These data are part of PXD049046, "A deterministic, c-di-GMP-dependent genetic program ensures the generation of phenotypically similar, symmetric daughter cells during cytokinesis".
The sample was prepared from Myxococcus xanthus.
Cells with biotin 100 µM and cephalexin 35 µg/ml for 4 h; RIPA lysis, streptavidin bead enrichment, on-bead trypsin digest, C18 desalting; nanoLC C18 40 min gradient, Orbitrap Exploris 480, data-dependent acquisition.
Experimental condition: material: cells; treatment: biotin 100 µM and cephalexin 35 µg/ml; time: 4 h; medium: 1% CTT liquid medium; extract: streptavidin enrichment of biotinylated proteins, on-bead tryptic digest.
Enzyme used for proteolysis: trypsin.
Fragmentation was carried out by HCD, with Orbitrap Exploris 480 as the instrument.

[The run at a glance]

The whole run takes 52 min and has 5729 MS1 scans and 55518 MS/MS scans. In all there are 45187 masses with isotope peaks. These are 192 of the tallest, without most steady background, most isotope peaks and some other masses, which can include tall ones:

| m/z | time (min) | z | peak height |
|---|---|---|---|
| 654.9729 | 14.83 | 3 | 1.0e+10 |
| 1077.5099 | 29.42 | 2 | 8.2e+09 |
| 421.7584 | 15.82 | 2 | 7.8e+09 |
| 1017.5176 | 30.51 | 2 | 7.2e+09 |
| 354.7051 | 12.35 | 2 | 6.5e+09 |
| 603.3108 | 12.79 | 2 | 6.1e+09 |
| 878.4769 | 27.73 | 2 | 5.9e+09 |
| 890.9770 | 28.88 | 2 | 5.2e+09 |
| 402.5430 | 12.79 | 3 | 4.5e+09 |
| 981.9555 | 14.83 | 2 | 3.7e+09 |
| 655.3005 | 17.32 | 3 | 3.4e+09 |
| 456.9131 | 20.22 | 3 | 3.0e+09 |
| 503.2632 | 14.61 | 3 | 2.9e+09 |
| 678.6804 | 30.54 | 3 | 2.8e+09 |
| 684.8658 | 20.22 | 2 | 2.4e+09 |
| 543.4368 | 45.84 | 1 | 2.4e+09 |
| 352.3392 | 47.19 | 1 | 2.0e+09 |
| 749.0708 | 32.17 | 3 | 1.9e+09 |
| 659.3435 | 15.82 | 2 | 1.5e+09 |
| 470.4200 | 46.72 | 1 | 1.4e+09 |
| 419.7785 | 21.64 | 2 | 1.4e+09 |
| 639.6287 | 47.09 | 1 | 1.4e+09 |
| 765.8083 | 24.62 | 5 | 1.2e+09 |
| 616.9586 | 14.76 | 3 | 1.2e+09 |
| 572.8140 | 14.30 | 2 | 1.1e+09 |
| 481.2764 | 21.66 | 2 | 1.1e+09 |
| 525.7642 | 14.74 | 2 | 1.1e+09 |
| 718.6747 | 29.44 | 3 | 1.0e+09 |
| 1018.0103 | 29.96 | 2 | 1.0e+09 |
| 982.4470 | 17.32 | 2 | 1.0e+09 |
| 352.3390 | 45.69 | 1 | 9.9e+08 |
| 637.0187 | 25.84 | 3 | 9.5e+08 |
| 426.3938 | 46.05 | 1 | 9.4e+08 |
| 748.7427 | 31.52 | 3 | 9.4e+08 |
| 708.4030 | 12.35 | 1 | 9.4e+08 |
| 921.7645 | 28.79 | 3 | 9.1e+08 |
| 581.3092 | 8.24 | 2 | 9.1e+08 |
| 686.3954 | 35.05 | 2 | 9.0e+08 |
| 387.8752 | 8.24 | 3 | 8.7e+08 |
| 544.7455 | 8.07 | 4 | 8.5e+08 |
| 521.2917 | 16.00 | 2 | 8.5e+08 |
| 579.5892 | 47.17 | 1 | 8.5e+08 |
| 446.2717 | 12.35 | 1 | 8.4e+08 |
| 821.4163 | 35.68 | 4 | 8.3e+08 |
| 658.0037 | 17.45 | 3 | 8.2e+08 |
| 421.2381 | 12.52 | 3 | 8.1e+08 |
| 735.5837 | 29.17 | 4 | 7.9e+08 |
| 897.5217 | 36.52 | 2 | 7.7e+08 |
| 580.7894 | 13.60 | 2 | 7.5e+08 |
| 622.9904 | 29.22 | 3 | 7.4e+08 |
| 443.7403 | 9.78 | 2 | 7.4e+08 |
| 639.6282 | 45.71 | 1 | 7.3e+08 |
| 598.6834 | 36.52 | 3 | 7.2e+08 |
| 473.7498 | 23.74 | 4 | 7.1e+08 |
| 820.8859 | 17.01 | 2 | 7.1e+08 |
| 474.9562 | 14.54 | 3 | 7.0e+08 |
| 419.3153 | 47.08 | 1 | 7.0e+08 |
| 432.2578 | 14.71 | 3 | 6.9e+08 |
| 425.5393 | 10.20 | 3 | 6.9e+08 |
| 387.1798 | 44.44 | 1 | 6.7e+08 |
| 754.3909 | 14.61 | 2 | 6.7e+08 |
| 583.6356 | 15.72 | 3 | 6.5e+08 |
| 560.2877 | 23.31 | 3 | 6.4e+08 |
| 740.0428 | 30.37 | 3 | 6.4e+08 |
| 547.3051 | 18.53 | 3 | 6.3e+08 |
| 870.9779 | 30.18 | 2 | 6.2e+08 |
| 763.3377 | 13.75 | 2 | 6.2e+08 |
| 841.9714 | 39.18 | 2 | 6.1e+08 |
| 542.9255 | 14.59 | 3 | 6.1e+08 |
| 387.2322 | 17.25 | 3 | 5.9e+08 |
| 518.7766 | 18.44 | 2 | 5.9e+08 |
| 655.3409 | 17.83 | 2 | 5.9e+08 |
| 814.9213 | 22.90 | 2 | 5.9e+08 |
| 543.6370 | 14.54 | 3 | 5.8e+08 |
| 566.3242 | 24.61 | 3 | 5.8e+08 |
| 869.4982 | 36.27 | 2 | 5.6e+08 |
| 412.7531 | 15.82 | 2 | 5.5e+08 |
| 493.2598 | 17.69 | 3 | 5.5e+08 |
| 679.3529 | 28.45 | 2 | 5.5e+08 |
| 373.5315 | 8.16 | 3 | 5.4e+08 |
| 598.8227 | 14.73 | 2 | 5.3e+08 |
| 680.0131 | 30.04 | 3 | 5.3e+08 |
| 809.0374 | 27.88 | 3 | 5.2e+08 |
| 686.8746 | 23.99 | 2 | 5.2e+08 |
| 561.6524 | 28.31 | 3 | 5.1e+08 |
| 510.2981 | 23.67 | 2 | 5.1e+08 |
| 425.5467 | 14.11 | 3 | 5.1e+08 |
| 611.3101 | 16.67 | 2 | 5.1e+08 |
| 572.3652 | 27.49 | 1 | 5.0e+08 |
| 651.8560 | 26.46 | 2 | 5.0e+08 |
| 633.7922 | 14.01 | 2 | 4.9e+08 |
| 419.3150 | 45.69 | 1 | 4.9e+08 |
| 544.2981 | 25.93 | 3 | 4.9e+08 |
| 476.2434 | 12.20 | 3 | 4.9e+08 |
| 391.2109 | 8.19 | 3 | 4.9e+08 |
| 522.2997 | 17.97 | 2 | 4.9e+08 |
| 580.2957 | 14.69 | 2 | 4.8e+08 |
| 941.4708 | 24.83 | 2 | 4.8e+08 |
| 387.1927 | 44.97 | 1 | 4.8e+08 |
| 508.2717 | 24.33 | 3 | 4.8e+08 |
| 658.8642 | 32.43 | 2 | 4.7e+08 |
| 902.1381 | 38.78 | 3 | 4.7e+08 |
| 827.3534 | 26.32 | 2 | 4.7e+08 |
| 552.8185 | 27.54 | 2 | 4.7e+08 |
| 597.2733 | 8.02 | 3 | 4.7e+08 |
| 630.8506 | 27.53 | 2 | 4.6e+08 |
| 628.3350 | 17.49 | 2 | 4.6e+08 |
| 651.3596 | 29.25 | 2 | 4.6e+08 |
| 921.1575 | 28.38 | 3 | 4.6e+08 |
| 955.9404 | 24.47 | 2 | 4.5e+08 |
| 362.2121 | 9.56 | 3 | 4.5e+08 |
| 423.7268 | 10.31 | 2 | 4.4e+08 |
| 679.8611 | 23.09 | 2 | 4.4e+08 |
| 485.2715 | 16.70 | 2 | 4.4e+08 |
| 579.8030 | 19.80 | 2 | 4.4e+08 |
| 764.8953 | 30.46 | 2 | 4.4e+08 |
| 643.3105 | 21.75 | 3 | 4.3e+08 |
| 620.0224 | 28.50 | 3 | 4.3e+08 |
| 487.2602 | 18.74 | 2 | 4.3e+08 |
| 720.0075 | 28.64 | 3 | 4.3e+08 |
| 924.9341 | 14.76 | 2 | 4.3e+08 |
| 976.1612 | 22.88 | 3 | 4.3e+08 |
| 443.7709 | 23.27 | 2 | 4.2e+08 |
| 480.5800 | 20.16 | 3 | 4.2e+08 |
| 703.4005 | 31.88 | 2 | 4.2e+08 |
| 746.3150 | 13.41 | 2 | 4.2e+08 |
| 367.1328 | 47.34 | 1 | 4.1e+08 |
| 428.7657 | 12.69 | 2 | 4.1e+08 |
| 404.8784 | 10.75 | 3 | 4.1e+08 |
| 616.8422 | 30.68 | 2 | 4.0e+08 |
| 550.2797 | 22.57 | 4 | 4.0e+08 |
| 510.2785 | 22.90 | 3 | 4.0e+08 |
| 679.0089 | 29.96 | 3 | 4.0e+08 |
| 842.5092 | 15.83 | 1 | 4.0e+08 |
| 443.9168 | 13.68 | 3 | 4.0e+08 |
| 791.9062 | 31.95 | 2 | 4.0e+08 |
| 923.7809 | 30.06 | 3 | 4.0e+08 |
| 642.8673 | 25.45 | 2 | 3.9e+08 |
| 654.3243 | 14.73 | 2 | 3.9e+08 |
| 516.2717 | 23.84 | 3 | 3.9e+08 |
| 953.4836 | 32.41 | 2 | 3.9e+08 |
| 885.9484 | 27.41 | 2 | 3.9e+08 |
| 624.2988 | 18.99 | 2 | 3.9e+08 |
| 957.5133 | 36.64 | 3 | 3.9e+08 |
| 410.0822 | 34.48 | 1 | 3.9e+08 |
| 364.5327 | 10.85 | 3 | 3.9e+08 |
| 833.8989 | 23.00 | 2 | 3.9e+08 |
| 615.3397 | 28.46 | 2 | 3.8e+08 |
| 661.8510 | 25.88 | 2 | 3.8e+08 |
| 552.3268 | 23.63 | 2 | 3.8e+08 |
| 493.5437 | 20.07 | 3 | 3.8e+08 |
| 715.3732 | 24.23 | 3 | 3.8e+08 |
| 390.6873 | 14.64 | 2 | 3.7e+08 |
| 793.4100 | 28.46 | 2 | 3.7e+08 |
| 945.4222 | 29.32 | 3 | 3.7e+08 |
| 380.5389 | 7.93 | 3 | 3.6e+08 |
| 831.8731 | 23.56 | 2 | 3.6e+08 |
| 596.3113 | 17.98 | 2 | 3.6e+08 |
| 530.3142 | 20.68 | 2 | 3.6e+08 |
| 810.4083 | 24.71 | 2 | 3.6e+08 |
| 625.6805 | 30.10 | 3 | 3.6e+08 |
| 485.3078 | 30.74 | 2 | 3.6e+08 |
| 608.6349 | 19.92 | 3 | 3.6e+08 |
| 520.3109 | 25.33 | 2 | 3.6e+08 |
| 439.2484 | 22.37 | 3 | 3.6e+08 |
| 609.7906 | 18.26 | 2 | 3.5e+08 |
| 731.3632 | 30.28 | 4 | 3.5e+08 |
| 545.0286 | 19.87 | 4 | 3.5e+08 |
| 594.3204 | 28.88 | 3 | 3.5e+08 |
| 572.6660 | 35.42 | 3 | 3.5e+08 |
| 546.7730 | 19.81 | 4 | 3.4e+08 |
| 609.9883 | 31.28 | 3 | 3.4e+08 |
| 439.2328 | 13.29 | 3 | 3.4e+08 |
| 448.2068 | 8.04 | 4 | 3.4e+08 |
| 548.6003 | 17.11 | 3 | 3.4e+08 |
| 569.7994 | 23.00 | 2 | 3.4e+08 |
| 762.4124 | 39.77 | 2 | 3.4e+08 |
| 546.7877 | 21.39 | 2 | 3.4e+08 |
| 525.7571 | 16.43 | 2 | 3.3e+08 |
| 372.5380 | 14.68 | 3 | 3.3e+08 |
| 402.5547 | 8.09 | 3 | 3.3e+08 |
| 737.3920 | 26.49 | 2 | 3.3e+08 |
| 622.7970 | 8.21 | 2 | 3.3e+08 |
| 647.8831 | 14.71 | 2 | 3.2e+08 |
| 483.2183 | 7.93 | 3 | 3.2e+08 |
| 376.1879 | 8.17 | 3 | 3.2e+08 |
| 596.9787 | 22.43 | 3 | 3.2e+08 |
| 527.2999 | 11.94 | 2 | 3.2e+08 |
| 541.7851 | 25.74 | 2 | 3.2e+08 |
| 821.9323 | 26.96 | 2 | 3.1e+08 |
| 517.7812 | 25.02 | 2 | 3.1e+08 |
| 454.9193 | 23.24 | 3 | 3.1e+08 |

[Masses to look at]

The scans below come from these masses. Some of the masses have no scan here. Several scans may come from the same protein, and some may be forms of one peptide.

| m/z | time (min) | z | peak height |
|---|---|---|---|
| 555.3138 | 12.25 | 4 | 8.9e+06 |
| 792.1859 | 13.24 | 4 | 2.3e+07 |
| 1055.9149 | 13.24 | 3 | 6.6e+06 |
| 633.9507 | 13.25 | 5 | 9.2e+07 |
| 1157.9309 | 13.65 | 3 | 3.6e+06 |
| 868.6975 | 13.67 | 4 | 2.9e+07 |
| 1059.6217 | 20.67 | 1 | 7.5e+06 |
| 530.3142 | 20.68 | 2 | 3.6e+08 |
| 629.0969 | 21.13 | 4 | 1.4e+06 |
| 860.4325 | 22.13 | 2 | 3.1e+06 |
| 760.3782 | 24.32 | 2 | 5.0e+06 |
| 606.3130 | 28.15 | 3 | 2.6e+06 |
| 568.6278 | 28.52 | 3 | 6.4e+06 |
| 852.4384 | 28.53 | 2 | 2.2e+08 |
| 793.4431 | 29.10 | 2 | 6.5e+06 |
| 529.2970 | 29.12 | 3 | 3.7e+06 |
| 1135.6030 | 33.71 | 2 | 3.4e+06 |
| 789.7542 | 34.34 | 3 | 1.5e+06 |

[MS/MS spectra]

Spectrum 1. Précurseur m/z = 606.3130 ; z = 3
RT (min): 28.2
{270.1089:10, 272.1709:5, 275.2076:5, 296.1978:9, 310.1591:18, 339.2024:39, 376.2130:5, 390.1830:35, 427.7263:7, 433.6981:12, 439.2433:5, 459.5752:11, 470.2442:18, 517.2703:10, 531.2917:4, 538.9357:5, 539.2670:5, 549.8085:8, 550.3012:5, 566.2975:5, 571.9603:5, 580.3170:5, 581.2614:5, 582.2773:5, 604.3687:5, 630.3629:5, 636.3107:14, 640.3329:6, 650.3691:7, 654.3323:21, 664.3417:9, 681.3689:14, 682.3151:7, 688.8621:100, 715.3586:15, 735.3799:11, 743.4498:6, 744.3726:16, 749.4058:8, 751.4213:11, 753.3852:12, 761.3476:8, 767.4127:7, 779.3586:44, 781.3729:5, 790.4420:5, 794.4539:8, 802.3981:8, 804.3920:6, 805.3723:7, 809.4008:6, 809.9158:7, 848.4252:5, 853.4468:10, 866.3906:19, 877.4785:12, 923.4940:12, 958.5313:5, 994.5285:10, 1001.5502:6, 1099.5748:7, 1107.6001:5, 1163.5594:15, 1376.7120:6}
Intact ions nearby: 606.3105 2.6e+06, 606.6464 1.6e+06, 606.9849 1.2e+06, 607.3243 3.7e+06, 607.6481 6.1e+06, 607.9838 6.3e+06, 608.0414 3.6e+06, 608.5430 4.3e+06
Call: AIPIQMPSLSPTM(+15.99)TEGK
Confidence: 90%
Fragment assignments: 339.2024 -> PIQ internal, 390.1830 -> y7 2+, 433.6981 -> y8 2+, 470.2442 -> PIQM internal, 581.2614 -> y5, 582.2773 -> y11 2+, 682.3151 -> y6, 715.3586 -> y7-CH4SO, 751.4213 -> b7, 761.3476 -> y7-H2O, 779.3586 -> y7, 802.3981 -> y8-CH4SO, 866.3906 -> y8, 1163.5594 -> y11
Probable co-eluting peptide: LSLEPGDLAELTYGGRK, charge 3, m/z 606.99; its peaks: 580.3170 -> y5, 681.3689 -> y6, 794.4539 -> y7, 923.4940 -> y8, 994.5285 -> y9, 1376.7120 -> y13

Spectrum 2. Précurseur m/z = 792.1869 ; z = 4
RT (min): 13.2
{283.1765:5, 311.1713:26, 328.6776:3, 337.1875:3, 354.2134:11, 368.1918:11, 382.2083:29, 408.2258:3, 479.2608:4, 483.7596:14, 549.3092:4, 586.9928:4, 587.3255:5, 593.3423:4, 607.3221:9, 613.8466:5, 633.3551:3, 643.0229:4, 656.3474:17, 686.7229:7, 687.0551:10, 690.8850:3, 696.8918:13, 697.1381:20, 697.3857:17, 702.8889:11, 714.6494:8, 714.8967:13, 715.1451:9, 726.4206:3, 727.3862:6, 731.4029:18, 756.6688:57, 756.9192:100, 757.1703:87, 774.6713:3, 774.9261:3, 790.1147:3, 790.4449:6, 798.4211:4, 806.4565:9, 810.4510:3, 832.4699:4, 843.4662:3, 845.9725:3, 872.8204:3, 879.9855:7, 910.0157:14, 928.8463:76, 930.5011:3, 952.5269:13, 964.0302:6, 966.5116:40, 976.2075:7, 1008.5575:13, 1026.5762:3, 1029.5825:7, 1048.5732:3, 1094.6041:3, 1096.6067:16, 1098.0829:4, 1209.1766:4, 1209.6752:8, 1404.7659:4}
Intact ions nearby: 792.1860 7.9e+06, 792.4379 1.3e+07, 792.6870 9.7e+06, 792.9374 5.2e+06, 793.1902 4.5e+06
Call: AAPAAPAAQPKPPAPAPEKPAAAKPAAAPAQAGGR
Confidence: 90%
Fragment assignments: 283.1765 -> a4, 311.1713 -> b4, 328.6776 -> y7 2+, 337.1875 -> PAAP internal, 354.2134 -> a5, 368.1918 -> PAAQ internal, 382.2083 -> b5, 408.2258 -> PAAPA internal, 479.2608 -> b6, 483.7596 -> y11 2+, 586.9928 -> y19 3+, 587.3255 -> y19 3+ iso1, 593.3423 -> PAAQPK internal, 643.0229 -> y21 3+, 656.3474 -> y7, 702.8889 -> y16 2+, 727.3862 -> y8, 731.4029 -> y24 3+, 756.6688 -> y33 4+, 756.9192 -> y33 4+ iso1, 757.1703 -> y33 4+ iso2, 790.1147 -> b26 3+, 790.4449 -> b26 3+ iso1, 798.4211 -> y9, 806.4565 -> y26 3+, 872.8204 -> y28 3+, 879.9855 -> y19 2+, 928.8463 -> y30 3+, 952.5269 -> y31 3+, 964.0302 -> y21 2+, 966.5116 -> y11, 976.2075 -> y32 3+, 1008.5575 -> y33 3+, 1094.6041 -> y12, 1096.6067 -> y24 2+, 1209.1766 -> y26 2+, 1209.6752 -> y26 2+ iso1, 1404.7659 -> y16

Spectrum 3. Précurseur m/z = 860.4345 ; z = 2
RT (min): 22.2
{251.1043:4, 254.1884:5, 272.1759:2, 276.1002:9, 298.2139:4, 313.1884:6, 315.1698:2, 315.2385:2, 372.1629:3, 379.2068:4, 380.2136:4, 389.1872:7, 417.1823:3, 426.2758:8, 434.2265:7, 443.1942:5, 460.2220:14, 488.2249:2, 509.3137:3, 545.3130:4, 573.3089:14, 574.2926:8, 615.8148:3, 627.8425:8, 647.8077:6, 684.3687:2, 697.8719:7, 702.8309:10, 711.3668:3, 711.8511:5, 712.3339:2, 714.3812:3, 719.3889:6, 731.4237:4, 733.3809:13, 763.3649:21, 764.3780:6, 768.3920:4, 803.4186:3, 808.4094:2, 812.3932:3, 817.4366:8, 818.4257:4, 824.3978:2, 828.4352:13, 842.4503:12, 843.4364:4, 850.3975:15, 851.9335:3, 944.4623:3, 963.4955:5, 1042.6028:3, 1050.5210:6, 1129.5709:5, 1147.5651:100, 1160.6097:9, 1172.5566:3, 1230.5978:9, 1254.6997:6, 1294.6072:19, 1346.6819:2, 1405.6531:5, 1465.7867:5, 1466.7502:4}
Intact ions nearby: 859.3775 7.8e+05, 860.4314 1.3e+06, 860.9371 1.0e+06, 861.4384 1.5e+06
Call: IAIQM(+15.99)PSLSPTMTEGK
Confidence: 99%
Fragment assignments: 276.1002 -> QM(+15.99) internal, 298.2139 -> b3, 313.1884 -> AIQ internal, 315.1698 -> y3-H2O, 389.1872 -> IQM(+15.99) internal, 417.1823 -> y8-NH3 2+, 426.2758 -> b4, 434.2265 -> y4, 460.2220 -> AIQM(+15.99) internal, 509.3137 -> b5-CH4SO, 545.3130 -> a5, 573.3089 -> b5, 574.2926 -> y11 2+, 647.8077 -> y12 2+, 702.8309 -> y13-H2O 2+, 763.3649 -> y7, 828.4352 -> parent-CH4SO 2+, 850.3975 -> y8, 851.9335 -> parent-NH3 2+, 963.4955 -> y9, 1050.5210 -> y10, 1129.5709 -> y11-H2O, 1147.5651 -> y11, 1294.6072 -> y12, 1405.6531 -> y13-NH3

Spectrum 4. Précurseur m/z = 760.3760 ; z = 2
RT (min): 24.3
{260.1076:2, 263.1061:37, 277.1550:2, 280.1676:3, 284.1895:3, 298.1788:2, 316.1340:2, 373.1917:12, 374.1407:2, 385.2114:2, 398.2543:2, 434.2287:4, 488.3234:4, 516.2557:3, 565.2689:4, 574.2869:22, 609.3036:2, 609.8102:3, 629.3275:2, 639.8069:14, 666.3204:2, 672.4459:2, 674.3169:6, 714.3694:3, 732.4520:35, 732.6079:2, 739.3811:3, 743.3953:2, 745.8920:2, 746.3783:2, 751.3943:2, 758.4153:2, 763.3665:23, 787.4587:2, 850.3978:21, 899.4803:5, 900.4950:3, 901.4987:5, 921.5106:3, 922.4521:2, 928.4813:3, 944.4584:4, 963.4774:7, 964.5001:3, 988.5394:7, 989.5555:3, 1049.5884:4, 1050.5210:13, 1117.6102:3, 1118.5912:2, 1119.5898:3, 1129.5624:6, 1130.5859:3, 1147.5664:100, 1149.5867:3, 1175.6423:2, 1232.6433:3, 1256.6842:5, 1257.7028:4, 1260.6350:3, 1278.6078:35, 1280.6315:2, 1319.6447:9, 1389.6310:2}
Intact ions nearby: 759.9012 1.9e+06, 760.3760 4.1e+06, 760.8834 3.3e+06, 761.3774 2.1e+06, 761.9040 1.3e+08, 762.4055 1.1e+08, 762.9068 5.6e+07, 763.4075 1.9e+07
Against scan 3, this peptide measures about 200.12 Da lighter. Recurring here: that scan's y4, y7, y8, y9, y10, y11 and y11 2+. Moved by the same mass: that scan's b5 to 373.1917 (b3 here).
Call: IQMPSLSPTMTEGK
Confidence: 99%
Fragment assignments: 260.1076 -> QM internal, 280.1676 -> PSL-H2O internal, 298.1788 -> PSL internal, 316.1340 -> MPS internal, 373.1917 -> b3, 385.2114 -> PSLS internal, 434.2287 -> y4, 565.2689 -> y5, 574.2869 -> y11 2+, 639.8069 -> y12 2+, 666.3204 -> y6, 739.3811 -> b7-H2O, 763.3665 -> y7, 850.3978 -> y8, 963.4774 -> y9, 1050.5210 -> y10, 1129.5624 -> y11-H2O, 1147.5664 -> y11, 1278.6078 -> y12, 1389.6310 -> y13-NH3

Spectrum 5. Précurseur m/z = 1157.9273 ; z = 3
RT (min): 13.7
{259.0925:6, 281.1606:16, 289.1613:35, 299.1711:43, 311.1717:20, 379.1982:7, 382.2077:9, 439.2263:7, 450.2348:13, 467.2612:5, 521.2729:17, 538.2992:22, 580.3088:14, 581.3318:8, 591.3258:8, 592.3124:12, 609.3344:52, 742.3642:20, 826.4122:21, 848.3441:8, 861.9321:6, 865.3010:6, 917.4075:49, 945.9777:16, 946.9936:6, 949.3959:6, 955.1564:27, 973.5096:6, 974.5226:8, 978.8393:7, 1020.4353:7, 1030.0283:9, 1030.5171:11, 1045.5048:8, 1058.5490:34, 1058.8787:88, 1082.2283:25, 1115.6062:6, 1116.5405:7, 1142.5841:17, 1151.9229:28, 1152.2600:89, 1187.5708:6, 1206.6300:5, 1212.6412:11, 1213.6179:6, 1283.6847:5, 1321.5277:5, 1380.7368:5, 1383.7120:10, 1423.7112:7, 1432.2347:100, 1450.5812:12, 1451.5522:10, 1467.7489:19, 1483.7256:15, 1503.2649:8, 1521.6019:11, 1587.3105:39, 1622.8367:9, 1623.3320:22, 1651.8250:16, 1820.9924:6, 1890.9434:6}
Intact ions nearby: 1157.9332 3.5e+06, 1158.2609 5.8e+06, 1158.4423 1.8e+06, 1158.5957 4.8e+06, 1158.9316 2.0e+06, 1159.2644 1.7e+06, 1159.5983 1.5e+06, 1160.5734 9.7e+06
Call: QVAPAAAPPEQKPQPAPAAPAPQAAAKPASSGGGDNR
Confidence: 99%
Fragment assignments: 281.1606 -> b3-H2O, 289.1613 -> y2, 299.1711 -> b3, 311.1717 -> APAA internal, 379.1982 -> b4-NH3, 450.2348 -> b5-NH3, 467.2612 -> b5, 521.2729 -> b6-NH3, 538.2992 -> b6, 580.3088 -> PPEQK internal, 591.3258 -> b7-H2O, 592.3124 -> b7-NH3, 609.3344 -> b7, 742.3642 -> y16 2+, 826.4122 -> y18 2+, 861.9321 -> y19 2+, 917.4075 -> y10, 945.9777 -> y21 2+, 1030.0283 -> y23 2+, 1045.5048 -> y11, 1058.5490 -> y34 3+, 1058.8787 -> y34 3+ iso1, 1082.2283 -> y35 3+, 1116.5405 -> y12, 1142.5841 -> y25 2+, 1151.9229 -> parent-H2O 3+, 1152.2600 -> parent-NH3 3+, 1187.5708 -> y13, 1206.6300 -> y26 2+, 1383.7120 -> y29 2+, 1423.7112 -> y30-NH3 2+, 1432.2347 -> y30 2+, 1467.7489 -> y31 2+, 1483.7256 -> y16, 1503.2649 -> y32 2+, 1587.3105 -> y34 2+, 1622.8367 -> y35 2+, 1623.3320 -> y35 2+ iso1, 1651.8250 -> y18, 1820.9924 -> b19, 1890.9434 -> y21

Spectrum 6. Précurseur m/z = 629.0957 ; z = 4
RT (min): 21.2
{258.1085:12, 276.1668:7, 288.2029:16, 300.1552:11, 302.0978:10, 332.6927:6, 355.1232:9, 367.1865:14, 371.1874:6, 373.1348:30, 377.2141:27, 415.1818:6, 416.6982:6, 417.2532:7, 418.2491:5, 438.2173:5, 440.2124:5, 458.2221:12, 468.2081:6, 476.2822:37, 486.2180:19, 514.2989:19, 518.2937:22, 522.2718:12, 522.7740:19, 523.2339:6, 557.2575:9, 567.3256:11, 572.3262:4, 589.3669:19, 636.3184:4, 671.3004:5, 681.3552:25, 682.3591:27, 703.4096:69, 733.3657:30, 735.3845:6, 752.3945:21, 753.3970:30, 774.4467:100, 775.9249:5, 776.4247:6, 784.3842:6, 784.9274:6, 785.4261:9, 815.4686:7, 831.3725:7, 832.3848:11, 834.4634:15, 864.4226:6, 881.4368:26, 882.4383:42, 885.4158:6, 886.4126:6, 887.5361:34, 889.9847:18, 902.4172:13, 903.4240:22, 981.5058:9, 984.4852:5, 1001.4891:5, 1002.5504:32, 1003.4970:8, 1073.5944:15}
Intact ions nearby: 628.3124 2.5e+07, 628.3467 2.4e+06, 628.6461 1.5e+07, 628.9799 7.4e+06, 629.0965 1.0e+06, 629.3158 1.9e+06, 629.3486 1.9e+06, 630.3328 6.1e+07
Call: KAPAAQPAPGVRPEPTVVPLSSM(+57.02)R
Confidence: 35%
Fragment assignments: 332.6927 -> b7 2+, 567.3256 -> b6, 775.9249 -> b16-H2O 2+, 776.4247 -> b16-NH3 2+, 784.9274 -> b16 2+, 785.4261 -> b16 2+ iso1, 834.4634 -> b17 2+, 889.9847 -> y16 2+

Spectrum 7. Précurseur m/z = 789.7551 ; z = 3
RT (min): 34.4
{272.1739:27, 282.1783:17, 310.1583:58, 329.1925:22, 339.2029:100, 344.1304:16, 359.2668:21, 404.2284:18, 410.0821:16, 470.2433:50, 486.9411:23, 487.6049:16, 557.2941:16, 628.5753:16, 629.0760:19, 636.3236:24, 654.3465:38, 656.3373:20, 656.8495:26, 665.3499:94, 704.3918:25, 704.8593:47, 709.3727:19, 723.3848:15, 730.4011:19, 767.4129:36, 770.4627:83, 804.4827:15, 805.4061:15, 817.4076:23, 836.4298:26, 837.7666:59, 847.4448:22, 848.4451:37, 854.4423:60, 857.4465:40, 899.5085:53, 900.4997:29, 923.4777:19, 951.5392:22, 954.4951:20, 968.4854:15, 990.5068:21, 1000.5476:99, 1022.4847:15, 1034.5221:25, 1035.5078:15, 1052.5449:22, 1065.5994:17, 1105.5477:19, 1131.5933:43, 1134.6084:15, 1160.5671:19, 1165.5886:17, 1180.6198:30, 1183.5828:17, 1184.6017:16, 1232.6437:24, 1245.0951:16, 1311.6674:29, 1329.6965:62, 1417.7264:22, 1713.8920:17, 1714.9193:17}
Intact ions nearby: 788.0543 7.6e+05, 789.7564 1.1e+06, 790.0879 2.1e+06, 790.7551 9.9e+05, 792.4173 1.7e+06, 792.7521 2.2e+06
Relative to scan 1, this peptide measures about 550.33 Da heavier. Shifted by that mass, divided by the ion's charge: scan 1's y5 to 1131.5933 (y8 here), y6 to 1232.6437 (y9 here), y7 to 1329.6965 (y10 here), y7 2+ to 665.3499 (y10 2+ here), y11 to 1713.8920 (y14 here).
Call: AIPIQMPSLSPTMTEGK(+226.08)IVK
Confidence: 85%
Fragment assignments: 282.1783 -> b3, 339.2029 -> PIQ internal, 359.2668 -> y3, 470.2433 -> PIQM internal, 557.2941 -> y8-H2O 2+, 656.3373 -> y10-H2O 2+, 665.3499 -> y10 2+, 770.4627 -> y5, 848.4451 -> y14-H2O 2+, 857.4465 -> y14 2+, 899.5085 -> y6, 951.5392 -> b9, 1000.5476 -> y7, 1052.5449 -> b18-H2O 2+, 1131.5933 -> y8, 1232.6437 -> y9, 1311.6674 -> y10-H2O, 1329.6965 -> y10, 1713.8920 -> y14

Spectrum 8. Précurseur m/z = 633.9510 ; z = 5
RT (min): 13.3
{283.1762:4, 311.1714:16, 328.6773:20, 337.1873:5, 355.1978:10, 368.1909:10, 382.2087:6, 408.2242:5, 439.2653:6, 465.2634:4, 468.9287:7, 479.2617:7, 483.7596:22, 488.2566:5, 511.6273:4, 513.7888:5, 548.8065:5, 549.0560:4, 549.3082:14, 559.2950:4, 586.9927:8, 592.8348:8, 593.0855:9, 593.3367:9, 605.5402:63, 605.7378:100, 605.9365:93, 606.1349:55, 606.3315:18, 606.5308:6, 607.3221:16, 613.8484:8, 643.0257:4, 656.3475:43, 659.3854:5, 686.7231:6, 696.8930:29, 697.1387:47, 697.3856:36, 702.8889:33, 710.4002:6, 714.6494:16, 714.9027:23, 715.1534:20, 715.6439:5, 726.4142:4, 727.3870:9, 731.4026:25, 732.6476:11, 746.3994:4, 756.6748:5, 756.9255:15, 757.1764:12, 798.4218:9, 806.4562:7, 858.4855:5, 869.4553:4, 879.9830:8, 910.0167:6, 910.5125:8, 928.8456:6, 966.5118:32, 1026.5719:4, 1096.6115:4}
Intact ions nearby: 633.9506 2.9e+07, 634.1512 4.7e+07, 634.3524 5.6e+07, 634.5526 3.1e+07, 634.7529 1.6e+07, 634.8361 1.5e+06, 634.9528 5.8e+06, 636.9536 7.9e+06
The same neutral mass as scan 2, in a different charge state and at about the same time. Shared peaks include scan 2's y11 2+, y16 2+, y19 2+, y19 3+, y21 3+, y24 3+, y26 3+ and y30 3+.
Call: AAPAAPAAQPKPPAPAPEKPAAAKPAAAPAQAGGR
Confidence: 90%
Fragment assignments: 283.1762 -> a4, 311.1714 -> b4, 328.6773 -> y7 2+, 337.1873 -> PAAP internal, 355.1978 -> PEK internal, 368.1909 -> PAAQ internal, 382.2087 -> b5, 408.2242 -> PAAPA internal, 439.2653 -> PAAAK internal, 468.9287 -> y16 3+, 479.2617 -> b6, 483.7596 -> y11 2+, 488.2566 -> y5, 511.6273 -> y17 3+, 559.2950 -> y6, 586.9927 -> y19 3+, 593.3367 -> PAAQPK internal, 605.5402 -> y33 5+, 605.7378 -> y33 5+ iso1, 605.9365 -> y33 5+ iso2, 606.1349 -> y33 5+ iso3, 643.0257 -> y21 3+, 656.3475 -> y7, 702.8889 -> y16 2+, 727.3870 -> y8, 731.4026 -> y24 3+, 798.4218 -> y9, 806.4562 -> y26 3+, 869.4553 -> y10, 879.9830 -> y19 2+, 928.8456 -> y30 3+, 966.5118 -> y11

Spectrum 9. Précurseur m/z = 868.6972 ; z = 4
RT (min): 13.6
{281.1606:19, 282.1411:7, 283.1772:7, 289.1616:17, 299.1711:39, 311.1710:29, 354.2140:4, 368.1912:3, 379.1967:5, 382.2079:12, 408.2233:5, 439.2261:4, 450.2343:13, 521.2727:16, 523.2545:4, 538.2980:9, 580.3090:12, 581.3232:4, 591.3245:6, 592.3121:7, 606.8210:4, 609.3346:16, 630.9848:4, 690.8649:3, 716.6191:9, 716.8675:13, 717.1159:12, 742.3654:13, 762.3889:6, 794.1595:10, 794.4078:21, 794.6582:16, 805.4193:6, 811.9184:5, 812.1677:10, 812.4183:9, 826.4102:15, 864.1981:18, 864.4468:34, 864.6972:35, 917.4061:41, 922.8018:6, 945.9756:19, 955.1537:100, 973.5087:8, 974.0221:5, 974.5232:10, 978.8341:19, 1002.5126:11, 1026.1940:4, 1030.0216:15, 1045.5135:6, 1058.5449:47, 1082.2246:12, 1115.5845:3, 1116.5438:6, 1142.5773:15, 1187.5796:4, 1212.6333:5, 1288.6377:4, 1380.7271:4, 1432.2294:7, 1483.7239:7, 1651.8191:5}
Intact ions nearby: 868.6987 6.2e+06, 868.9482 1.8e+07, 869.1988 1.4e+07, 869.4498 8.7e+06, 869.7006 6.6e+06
Same neutral mass as scan 5, at another charge and at about the same time. Shared peaks include that scan's y18, y18 2+, y21 2+, y23 2+, y25 2+, y30 2+, y34 3+ and y35 3+.
Call: QVAPAAAPPEQKPQPAPAAPAPQAAAKPASSGGGDNR
Confidence: 90%
Fragment assignments: 281.1606 -> b3-H2O, 282.1411 -> b3-NH3, 289.1616 -> y2, 299.1711 -> b3, 311.1710 -> APAA internal, 354.2140 -> QKP internal, 368.1912 -> APQA internal, 379.1967 -> b4-NH3, 408.2233 -> PAAAP internal, 450.2343 -> b5-NH3, 521.2727 -> b6-NH3, 523.2545 -> y11 2+, 538.2980 -> b6, 580.3090 -> PPEQK internal, 591.3245 -> b7-H2O, 592.3121 -> b7-NH3, 609.3346 -> b7, 630.9848 -> y21 3+, 742.3654 -> y16 2+, 794.1595 -> y34 4+, 794.4078 -> y34 4+ iso1, 794.6582 -> y34 4+ iso2, 811.9184 -> y35 4+, 812.1677 -> y35 4+ iso1, 812.4183 -> y35 4+ iso2, 826.4102 -> y18 2+, 864.1981 -> parent-H2O 4+, 864.4468 -> parent-NH3 4+, 864.6972 -> parent-NH3 4+ iso1, 917.4061 -> y10, 922.8018 -> y29 3+, 945.9756 -> y21 2+, 955.1537 -> y30 3+, 978.8341 -> y31 3+, 1002.5126 -> y32 3+, 1026.1940 -> y33 3+, 1030.0216 -> y23 2+, 1045.5135 -> y11, 1058.5449 -> y34 3+, 1082.2246 -> y35 3+, 1116.5438 -> y12, 1142.5773 -> y25 2+, 1187.5796 -> y13, 1432.2294 -> y30 2+, 1483.7239 -> y16, 1651.8191 -> y18

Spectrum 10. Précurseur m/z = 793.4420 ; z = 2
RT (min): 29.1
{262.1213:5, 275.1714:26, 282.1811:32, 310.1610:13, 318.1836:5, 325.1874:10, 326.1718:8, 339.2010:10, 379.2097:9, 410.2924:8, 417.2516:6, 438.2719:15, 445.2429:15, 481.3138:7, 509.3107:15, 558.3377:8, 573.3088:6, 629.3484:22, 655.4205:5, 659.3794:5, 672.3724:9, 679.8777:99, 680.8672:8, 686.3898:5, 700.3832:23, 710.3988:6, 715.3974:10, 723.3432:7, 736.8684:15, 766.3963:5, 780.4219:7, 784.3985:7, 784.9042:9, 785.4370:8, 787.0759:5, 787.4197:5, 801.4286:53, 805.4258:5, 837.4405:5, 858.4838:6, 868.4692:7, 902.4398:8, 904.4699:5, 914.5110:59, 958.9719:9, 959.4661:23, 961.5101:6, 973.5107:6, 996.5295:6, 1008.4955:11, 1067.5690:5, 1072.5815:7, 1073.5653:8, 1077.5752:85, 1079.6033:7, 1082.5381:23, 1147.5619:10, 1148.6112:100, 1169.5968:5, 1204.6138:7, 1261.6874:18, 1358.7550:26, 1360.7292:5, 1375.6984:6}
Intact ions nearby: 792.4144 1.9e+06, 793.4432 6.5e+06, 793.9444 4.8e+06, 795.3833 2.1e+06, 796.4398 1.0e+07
Call: VGAPIAYLTAK(+226.08)GAK
Confidence: 90%
Fragment assignments: 275.1714 -> y3, 282.1811 -> API internal, 325.1874 -> b4, 339.2010 -> GAPI internal, 438.2719 -> b5, 445.2429 -> PIAY internal, 481.3138 -> a6, 509.3107 -> b6, 629.3484 -> y4, 659.3794 -> PIAYLT internal, 672.3724 -> b7, 679.8777 -> y11 2+, 700.3832 -> y5, 715.3974 -> y12 2+, 784.3985 -> y6-NH3, 801.4286 -> y6, 914.5110 -> y7, 1077.5752 -> y8, 1148.6112 -> y9, 1261.6874 -> y10, 1358.7550 -> y11

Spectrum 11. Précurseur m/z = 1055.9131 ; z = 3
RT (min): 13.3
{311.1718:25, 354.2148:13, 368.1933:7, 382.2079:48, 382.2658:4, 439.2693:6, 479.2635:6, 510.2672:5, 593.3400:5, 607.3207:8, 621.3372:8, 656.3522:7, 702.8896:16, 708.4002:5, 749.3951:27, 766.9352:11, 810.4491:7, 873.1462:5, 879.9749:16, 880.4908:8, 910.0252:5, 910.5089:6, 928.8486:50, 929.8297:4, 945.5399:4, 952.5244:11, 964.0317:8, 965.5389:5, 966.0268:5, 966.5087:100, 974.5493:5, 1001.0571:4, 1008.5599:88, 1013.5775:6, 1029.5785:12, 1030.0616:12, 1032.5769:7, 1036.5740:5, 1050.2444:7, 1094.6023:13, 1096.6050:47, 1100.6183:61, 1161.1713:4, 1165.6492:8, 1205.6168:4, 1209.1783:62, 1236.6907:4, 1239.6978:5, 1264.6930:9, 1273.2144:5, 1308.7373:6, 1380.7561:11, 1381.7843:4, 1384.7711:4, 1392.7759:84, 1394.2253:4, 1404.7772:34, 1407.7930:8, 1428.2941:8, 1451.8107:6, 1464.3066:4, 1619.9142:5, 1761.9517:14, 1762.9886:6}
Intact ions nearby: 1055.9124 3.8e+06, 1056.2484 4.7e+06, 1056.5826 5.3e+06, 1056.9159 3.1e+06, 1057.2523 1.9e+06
Same neutral mass as scan 2, at another charge and at about the same time. Shared peaks include scan 2's y12, y16, y16 2+, y19 2+, y21 2+, y24 2+, y26 2+ and y33 3+.
Call: AAPAAPAAQPKPPAPAPEKPAAAKPAAAPAQAGGR
Confidence: 90%
Fragment assignments: 311.1718 -> b4, 354.2148 -> a5, 368.1933 -> PAAQ internal, 382.2079 -> b5, 439.2693 -> PAAAK internal, 479.2635 -> b6, 593.3400 -> a8, 621.3372 -> b8, 656.3522 -> y7, 702.8896 -> y16 2+, 749.3951 -> b9, 766.9352 -> y17 2+, 879.9749 -> y19 2+, 964.0317 -> y21 2+, 965.5389 -> b21 2+, 966.5087 -> y11, 974.5493 -> b11, 1001.0571 -> b22 2+, 1008.5599 -> y33 3+, 1036.5740 -> b23 2+, 1050.2444 -> parent-NH3 3+, 1094.6023 -> y12, 1096.6050 -> y24 2+, 1100.6183 -> b24 2+, 1165.6492 -> y13, 1209.1783 -> y26 2+, 1236.6907 -> y14, 1239.6978 -> b14, 1264.6930 -> y27-NH3 2+, 1273.2144 -> y27 2+, 1308.7373 -> y28 2+, 1392.7759 -> y30 2+, 1404.7772 -> y16, 1407.7930 -> b16, 1428.2941 -> y31 2+, 1761.9517 -> b19

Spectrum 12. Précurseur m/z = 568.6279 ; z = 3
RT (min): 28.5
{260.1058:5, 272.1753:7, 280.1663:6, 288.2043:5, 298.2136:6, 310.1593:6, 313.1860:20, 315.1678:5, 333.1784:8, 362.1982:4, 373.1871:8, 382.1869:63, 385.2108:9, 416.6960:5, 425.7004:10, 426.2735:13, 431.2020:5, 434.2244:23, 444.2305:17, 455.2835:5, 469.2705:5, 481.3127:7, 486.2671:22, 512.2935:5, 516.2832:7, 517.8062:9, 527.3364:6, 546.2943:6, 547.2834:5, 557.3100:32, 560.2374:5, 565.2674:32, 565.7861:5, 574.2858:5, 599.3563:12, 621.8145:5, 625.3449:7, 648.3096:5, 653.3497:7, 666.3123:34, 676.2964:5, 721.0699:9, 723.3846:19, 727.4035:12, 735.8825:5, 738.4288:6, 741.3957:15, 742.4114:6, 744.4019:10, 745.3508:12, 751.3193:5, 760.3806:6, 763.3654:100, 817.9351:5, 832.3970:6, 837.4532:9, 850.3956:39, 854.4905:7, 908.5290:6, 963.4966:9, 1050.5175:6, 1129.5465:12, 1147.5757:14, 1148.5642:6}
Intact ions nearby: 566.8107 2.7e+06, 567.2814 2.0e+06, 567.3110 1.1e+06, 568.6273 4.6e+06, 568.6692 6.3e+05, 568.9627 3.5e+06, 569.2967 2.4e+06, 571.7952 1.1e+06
Relative to scan 3, this peptide measures about 15.99 Da lighter. Shared peaks include scan 3's b4, y4, y7, y8, y9, y10, y11 and y11 2+. Shifted by that mass: that scan's b5 to 557.3100.
Call: IAIQMPSLSPTMTEGK
Confidence: 99%
Fragment assignments: 260.1058 -> QM internal, 298.2136 -> b3, 313.1860 -> AIQ internal, 315.1678 -> y3-H2O, 333.1784 -> y3, 373.1871 -> y7-H2O 2+, 382.1869 -> y7 2+, 385.2108 -> PSLS internal, 416.6960 -> y8-H2O 2+, 425.7004 -> y8 2+, 426.2735 -> b4, 434.2244 -> y4, 444.2305 -> AIQM internal, 557.3100 -> b5, 560.2374 -> PTMTE internal, 565.2674 -> y5, 574.2858 -> y11 2+, 648.3096 -> y6-H2O, 666.3123 -> y6, 723.3846 -> b7-H2O, 741.3957 -> b7, 745.3508 -> y7-H2O, 760.3806 -> y14 2+, 763.3654 -> y7, 832.3970 -> y8-H2O, 837.4532 -> b8-NH3, 850.3956 -> y8, 854.4905 -> b8, 963.4966 -> y9, 1050.5175 -> y10, 1129.5465 -> y11-H2O, 1147.5757 -> y11

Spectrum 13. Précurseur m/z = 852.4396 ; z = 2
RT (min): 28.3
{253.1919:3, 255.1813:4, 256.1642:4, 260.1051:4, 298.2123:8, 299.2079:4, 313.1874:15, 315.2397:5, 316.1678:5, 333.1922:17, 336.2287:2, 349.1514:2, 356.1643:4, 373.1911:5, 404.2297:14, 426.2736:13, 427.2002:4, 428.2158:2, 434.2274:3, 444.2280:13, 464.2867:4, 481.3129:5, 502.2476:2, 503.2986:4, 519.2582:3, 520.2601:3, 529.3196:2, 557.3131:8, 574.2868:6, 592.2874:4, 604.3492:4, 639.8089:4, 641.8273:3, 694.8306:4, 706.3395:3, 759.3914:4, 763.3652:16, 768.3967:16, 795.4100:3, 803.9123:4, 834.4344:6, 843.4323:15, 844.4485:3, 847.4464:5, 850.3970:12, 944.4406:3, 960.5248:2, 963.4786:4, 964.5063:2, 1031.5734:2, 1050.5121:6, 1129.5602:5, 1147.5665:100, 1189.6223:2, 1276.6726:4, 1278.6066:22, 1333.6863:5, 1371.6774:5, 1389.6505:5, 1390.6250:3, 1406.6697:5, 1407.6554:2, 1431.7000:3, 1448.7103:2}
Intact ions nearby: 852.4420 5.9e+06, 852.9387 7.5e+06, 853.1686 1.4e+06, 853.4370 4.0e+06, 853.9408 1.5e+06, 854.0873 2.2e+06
Same neutral mass as scan 12, in a different charge state and at about the same time. Shared peaks include that scan's b5, y4, y7, y8, y9, y10, y11 and y11 2+.
Call: IAIQMPSLSPTMTEGK
Confidence: 99%
Fragment assignments: 260.1051 -> QM internal, 298.2123 -> b3, 313.1874 -> AIQ internal, 373.1911 -> IQM internal, 426.2736 -> b4, 434.2274 -> y4, 444.2280 -> AIQM internal, 529.3196 -> a5, 557.3131 -> b5, 574.2868 -> y11 2+, 639.8089 -> y12 2+, 694.8306 -> y13-H2O 2+, 763.3652 -> y7, 843.4323 -> parent-H2O 2+, 850.3970 -> y8, 963.4786 -> y9, 1050.5121 -> y10, 1129.5602 -> y11-H2O, 1147.5665 -> y11, 1278.6066 -> y12, 1389.6505 -> y13-NH3, 1406.6697 -> y13

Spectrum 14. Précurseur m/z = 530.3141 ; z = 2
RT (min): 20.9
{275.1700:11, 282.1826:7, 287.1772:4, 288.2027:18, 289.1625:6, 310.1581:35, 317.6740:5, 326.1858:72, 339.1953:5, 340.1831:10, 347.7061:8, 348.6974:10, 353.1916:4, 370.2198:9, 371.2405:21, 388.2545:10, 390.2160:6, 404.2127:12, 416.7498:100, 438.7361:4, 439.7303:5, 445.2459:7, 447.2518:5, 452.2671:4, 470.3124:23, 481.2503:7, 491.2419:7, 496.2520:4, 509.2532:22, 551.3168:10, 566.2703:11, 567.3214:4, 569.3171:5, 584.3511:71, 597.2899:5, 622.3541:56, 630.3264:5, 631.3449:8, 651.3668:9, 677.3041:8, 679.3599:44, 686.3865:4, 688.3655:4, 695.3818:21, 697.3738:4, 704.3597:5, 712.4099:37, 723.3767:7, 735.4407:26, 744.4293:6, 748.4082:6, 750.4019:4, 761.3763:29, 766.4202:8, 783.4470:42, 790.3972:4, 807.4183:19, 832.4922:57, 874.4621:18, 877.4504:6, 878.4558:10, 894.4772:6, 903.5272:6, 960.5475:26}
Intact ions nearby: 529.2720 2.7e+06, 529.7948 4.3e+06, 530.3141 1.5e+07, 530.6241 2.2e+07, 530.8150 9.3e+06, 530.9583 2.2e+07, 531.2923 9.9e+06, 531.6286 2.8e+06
Call: VGAPIAYIGAK
Confidence: 99%
Fragment assignments: 275.1700 -> y3, 282.1826 -> API internal, 388.2545 -> y4, 416.7498 -> y8 2+, 445.2459 -> PIAY internal, 452.2671 -> y9 2+, 551.3168 -> y5, 622.3541 -> y6, 735.4407 -> y7, 832.4922 -> y8, 903.5272 -> y9, 960.5475 -> y10

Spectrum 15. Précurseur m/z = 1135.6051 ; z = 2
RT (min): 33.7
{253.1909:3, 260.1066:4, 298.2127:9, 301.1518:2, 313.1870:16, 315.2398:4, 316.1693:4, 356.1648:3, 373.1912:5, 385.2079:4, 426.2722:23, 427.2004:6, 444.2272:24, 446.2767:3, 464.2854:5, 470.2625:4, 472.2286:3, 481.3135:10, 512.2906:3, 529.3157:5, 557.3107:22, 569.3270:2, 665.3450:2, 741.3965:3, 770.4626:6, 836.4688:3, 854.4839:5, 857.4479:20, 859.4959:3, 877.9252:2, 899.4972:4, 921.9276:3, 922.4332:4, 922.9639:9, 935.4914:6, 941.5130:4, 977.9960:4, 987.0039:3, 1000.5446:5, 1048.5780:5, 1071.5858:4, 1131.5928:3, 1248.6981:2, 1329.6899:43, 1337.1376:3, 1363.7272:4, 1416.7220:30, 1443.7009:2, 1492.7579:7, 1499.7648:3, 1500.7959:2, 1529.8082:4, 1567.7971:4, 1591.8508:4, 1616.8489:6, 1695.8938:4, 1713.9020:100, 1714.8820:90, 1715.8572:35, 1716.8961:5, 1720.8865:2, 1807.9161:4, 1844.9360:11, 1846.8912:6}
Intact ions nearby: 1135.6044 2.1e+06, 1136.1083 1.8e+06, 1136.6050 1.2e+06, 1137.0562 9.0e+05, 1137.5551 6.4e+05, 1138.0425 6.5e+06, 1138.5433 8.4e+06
Relative to scan 13, the neutral mass is about 566.33 Da heavier. The peaks in common include scan 13's b3, b4 and b5. Shifted by that mass: that scan's y4 to 1000.5446 (y7 here), y7 to 1329.6899 (y10 here), y8 to 1416.7220 (y11 here), y9 to 1529.8082 (y12 here), y10 to 1616.8489 (y13 here).
Call: IAIQMPSLSPTMTEGKIVK(+226.08)
Confidence: 80%
Could also be: IAIQMPSLSPTMTEGK(+226.08)IVK, 5%
Same sequence; the site is what is uncertain.
Fragment assignments (first sequence): 260.1066 -> QM internal, 298.2127 -> b3, 313.1870 -> AIQ internal, 356.1648 -> y1-NH3, 373.1912 -> y1, 385.2079 -> PSLS internal, 426.2722 -> b4, 444.2272 -> AIQM internal, 529.3157 -> a5, 557.3107 -> b5, 665.3450 -> y10 2+, 741.3965 -> b7, 770.4626 -> y5, 836.4688 -> b8-H2O, 854.4839 -> b8, 857.4479 -> y14 2+, 899.4972 -> y6, 922.9639 -> y15 2+, 941.5130 -> b9, 977.9960 -> y16-H2O 2+, 987.0039 -> y16 2+, 1000.5446 -> y7, 1131.5928 -> y8, 1329.6899 -> y10, 1416.7220 -> y11, 1529.8082 -> y12, 1616.8489 -> y13, 1695.8938 -> y14-H2O, 1713.9020 -> y14, 1844.9360 -> y15

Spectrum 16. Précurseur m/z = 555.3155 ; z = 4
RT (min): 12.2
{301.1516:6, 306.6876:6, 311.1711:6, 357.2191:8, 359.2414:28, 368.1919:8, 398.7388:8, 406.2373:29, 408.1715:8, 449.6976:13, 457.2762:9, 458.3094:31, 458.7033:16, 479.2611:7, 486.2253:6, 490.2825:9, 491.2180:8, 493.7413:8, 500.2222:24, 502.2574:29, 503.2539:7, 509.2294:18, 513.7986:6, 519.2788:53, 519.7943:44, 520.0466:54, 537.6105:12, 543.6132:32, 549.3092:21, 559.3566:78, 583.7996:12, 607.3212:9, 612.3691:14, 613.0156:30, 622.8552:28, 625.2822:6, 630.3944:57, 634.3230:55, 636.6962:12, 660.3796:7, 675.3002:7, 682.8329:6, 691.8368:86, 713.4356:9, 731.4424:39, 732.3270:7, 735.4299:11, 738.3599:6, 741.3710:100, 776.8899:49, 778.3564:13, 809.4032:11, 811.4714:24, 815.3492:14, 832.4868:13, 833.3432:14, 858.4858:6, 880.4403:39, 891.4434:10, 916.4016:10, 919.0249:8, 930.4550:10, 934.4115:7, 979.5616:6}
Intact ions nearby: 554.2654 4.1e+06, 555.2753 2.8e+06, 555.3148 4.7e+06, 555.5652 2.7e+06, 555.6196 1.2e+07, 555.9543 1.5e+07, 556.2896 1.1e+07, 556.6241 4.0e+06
Against scan 11, this peptide measures about 947.48 Da lighter. Recurring here: that scan's b4 and b6. Moved by the same mass, divided by the ion's charge: scan 11's y19 2+ to 406.2373 (y8 2+ here), y21 2+ to 490.2825 (y10 2+ here), y24 2+ to 622.8552 (y13 2+ here), y26 2+ to 735.4299 (y15 2+ here), y30 2+ to 919.0249 (y19 2+ here).
Call: AAPAAPAAQPKPPAPAPEKPAAAK
Confidence: 90%
Fragment assignments: 311.1711 -> b4, 406.2373 -> y8 2+, 457.2762 -> y5, 479.2611 -> b6, 490.2825 -> y10 2+, 519.7943 -> y22 4+, 520.0466 -> y22 4+ iso1, 613.0156 -> y19 3+, 622.8552 -> y13 2+, 636.6962 -> y20 3+, 660.3796 -> y21 3+, 735.4299 -> y15 2+, 811.4714 -> y8, 919.0249 -> y19 2+, 979.5616 -> y10

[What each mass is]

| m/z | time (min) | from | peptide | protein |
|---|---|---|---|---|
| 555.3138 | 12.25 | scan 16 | AAPAAPAAQPKPPAPAPEKPAAAK | pdhC |
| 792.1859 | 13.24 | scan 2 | AAPAAPAAQPKPPAPAPEKPAAAKPAAAPAQAGGR | pdhC |
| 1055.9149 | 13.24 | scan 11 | AAPAAPAAQPKPPAPAPEKPAAAKPAAAPAQAGGR | pdhC |
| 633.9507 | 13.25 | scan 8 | AAPAAPAAQPKPPAPAPEKPAAAKPAAAPAQAGGR | pdhC |
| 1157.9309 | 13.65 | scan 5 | QVAPAAAPPEQKPQPAPAAPAPQAAAKPASSGGGDNR | pdhC |
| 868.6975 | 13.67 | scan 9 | QVAPAAAPPEQKPQPAPAAPAPQAAAKPASSGGGDNR | pdhC |
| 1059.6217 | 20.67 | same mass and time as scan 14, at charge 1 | VGAPIAYIGAK | pdhC |
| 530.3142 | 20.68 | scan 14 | VGAPIAYIGAK | pdhC |
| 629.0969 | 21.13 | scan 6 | KAPAAQPAPGVRPEPTVVPLSSM(+57.02)R (only a guess) | a variant or close relative of pdhC, if the peptide is right |
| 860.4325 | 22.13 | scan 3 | IAIQM(+15.99)PSLSPTMTEGK | pdhC |
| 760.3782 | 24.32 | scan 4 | IQMPSLSPTMTEGK | pdhC |
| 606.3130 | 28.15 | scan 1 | AIPIQMPSLSPTM(+15.99)TEGK | pdhC |
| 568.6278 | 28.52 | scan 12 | IAIQMPSLSPTMTEGK | pdhC |
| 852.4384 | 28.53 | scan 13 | IAIQMPSLSPTMTEGK | pdhC |
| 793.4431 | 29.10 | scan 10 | VGAPIAYLTAK(+226.08)GAK | pdhC |
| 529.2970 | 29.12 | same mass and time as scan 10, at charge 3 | VGAPIAYLTAK(+226.08)GAK | pdhC |
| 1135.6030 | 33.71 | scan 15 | IAIQMPSLSPTMTEGKIVK(+226.08) (site uncertain) | pdhC |
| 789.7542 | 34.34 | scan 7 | AIPIQMPSLSPTMTEGK(+226.08)IVK | pdhC |

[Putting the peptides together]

- Scans 1, 2, 3, 4, 5, 7, 8, 9, 10, 11, 12, 13, 14, 15 and 16: 10 peptides of Acetyltransferase component of pyruvate dehydrogenase complex (pdhC, Q1D8Y6). These scans cover residues 2-21, 69-79, 88-143 and 191-239 of its 527 residues. Scan 6 may belong here too.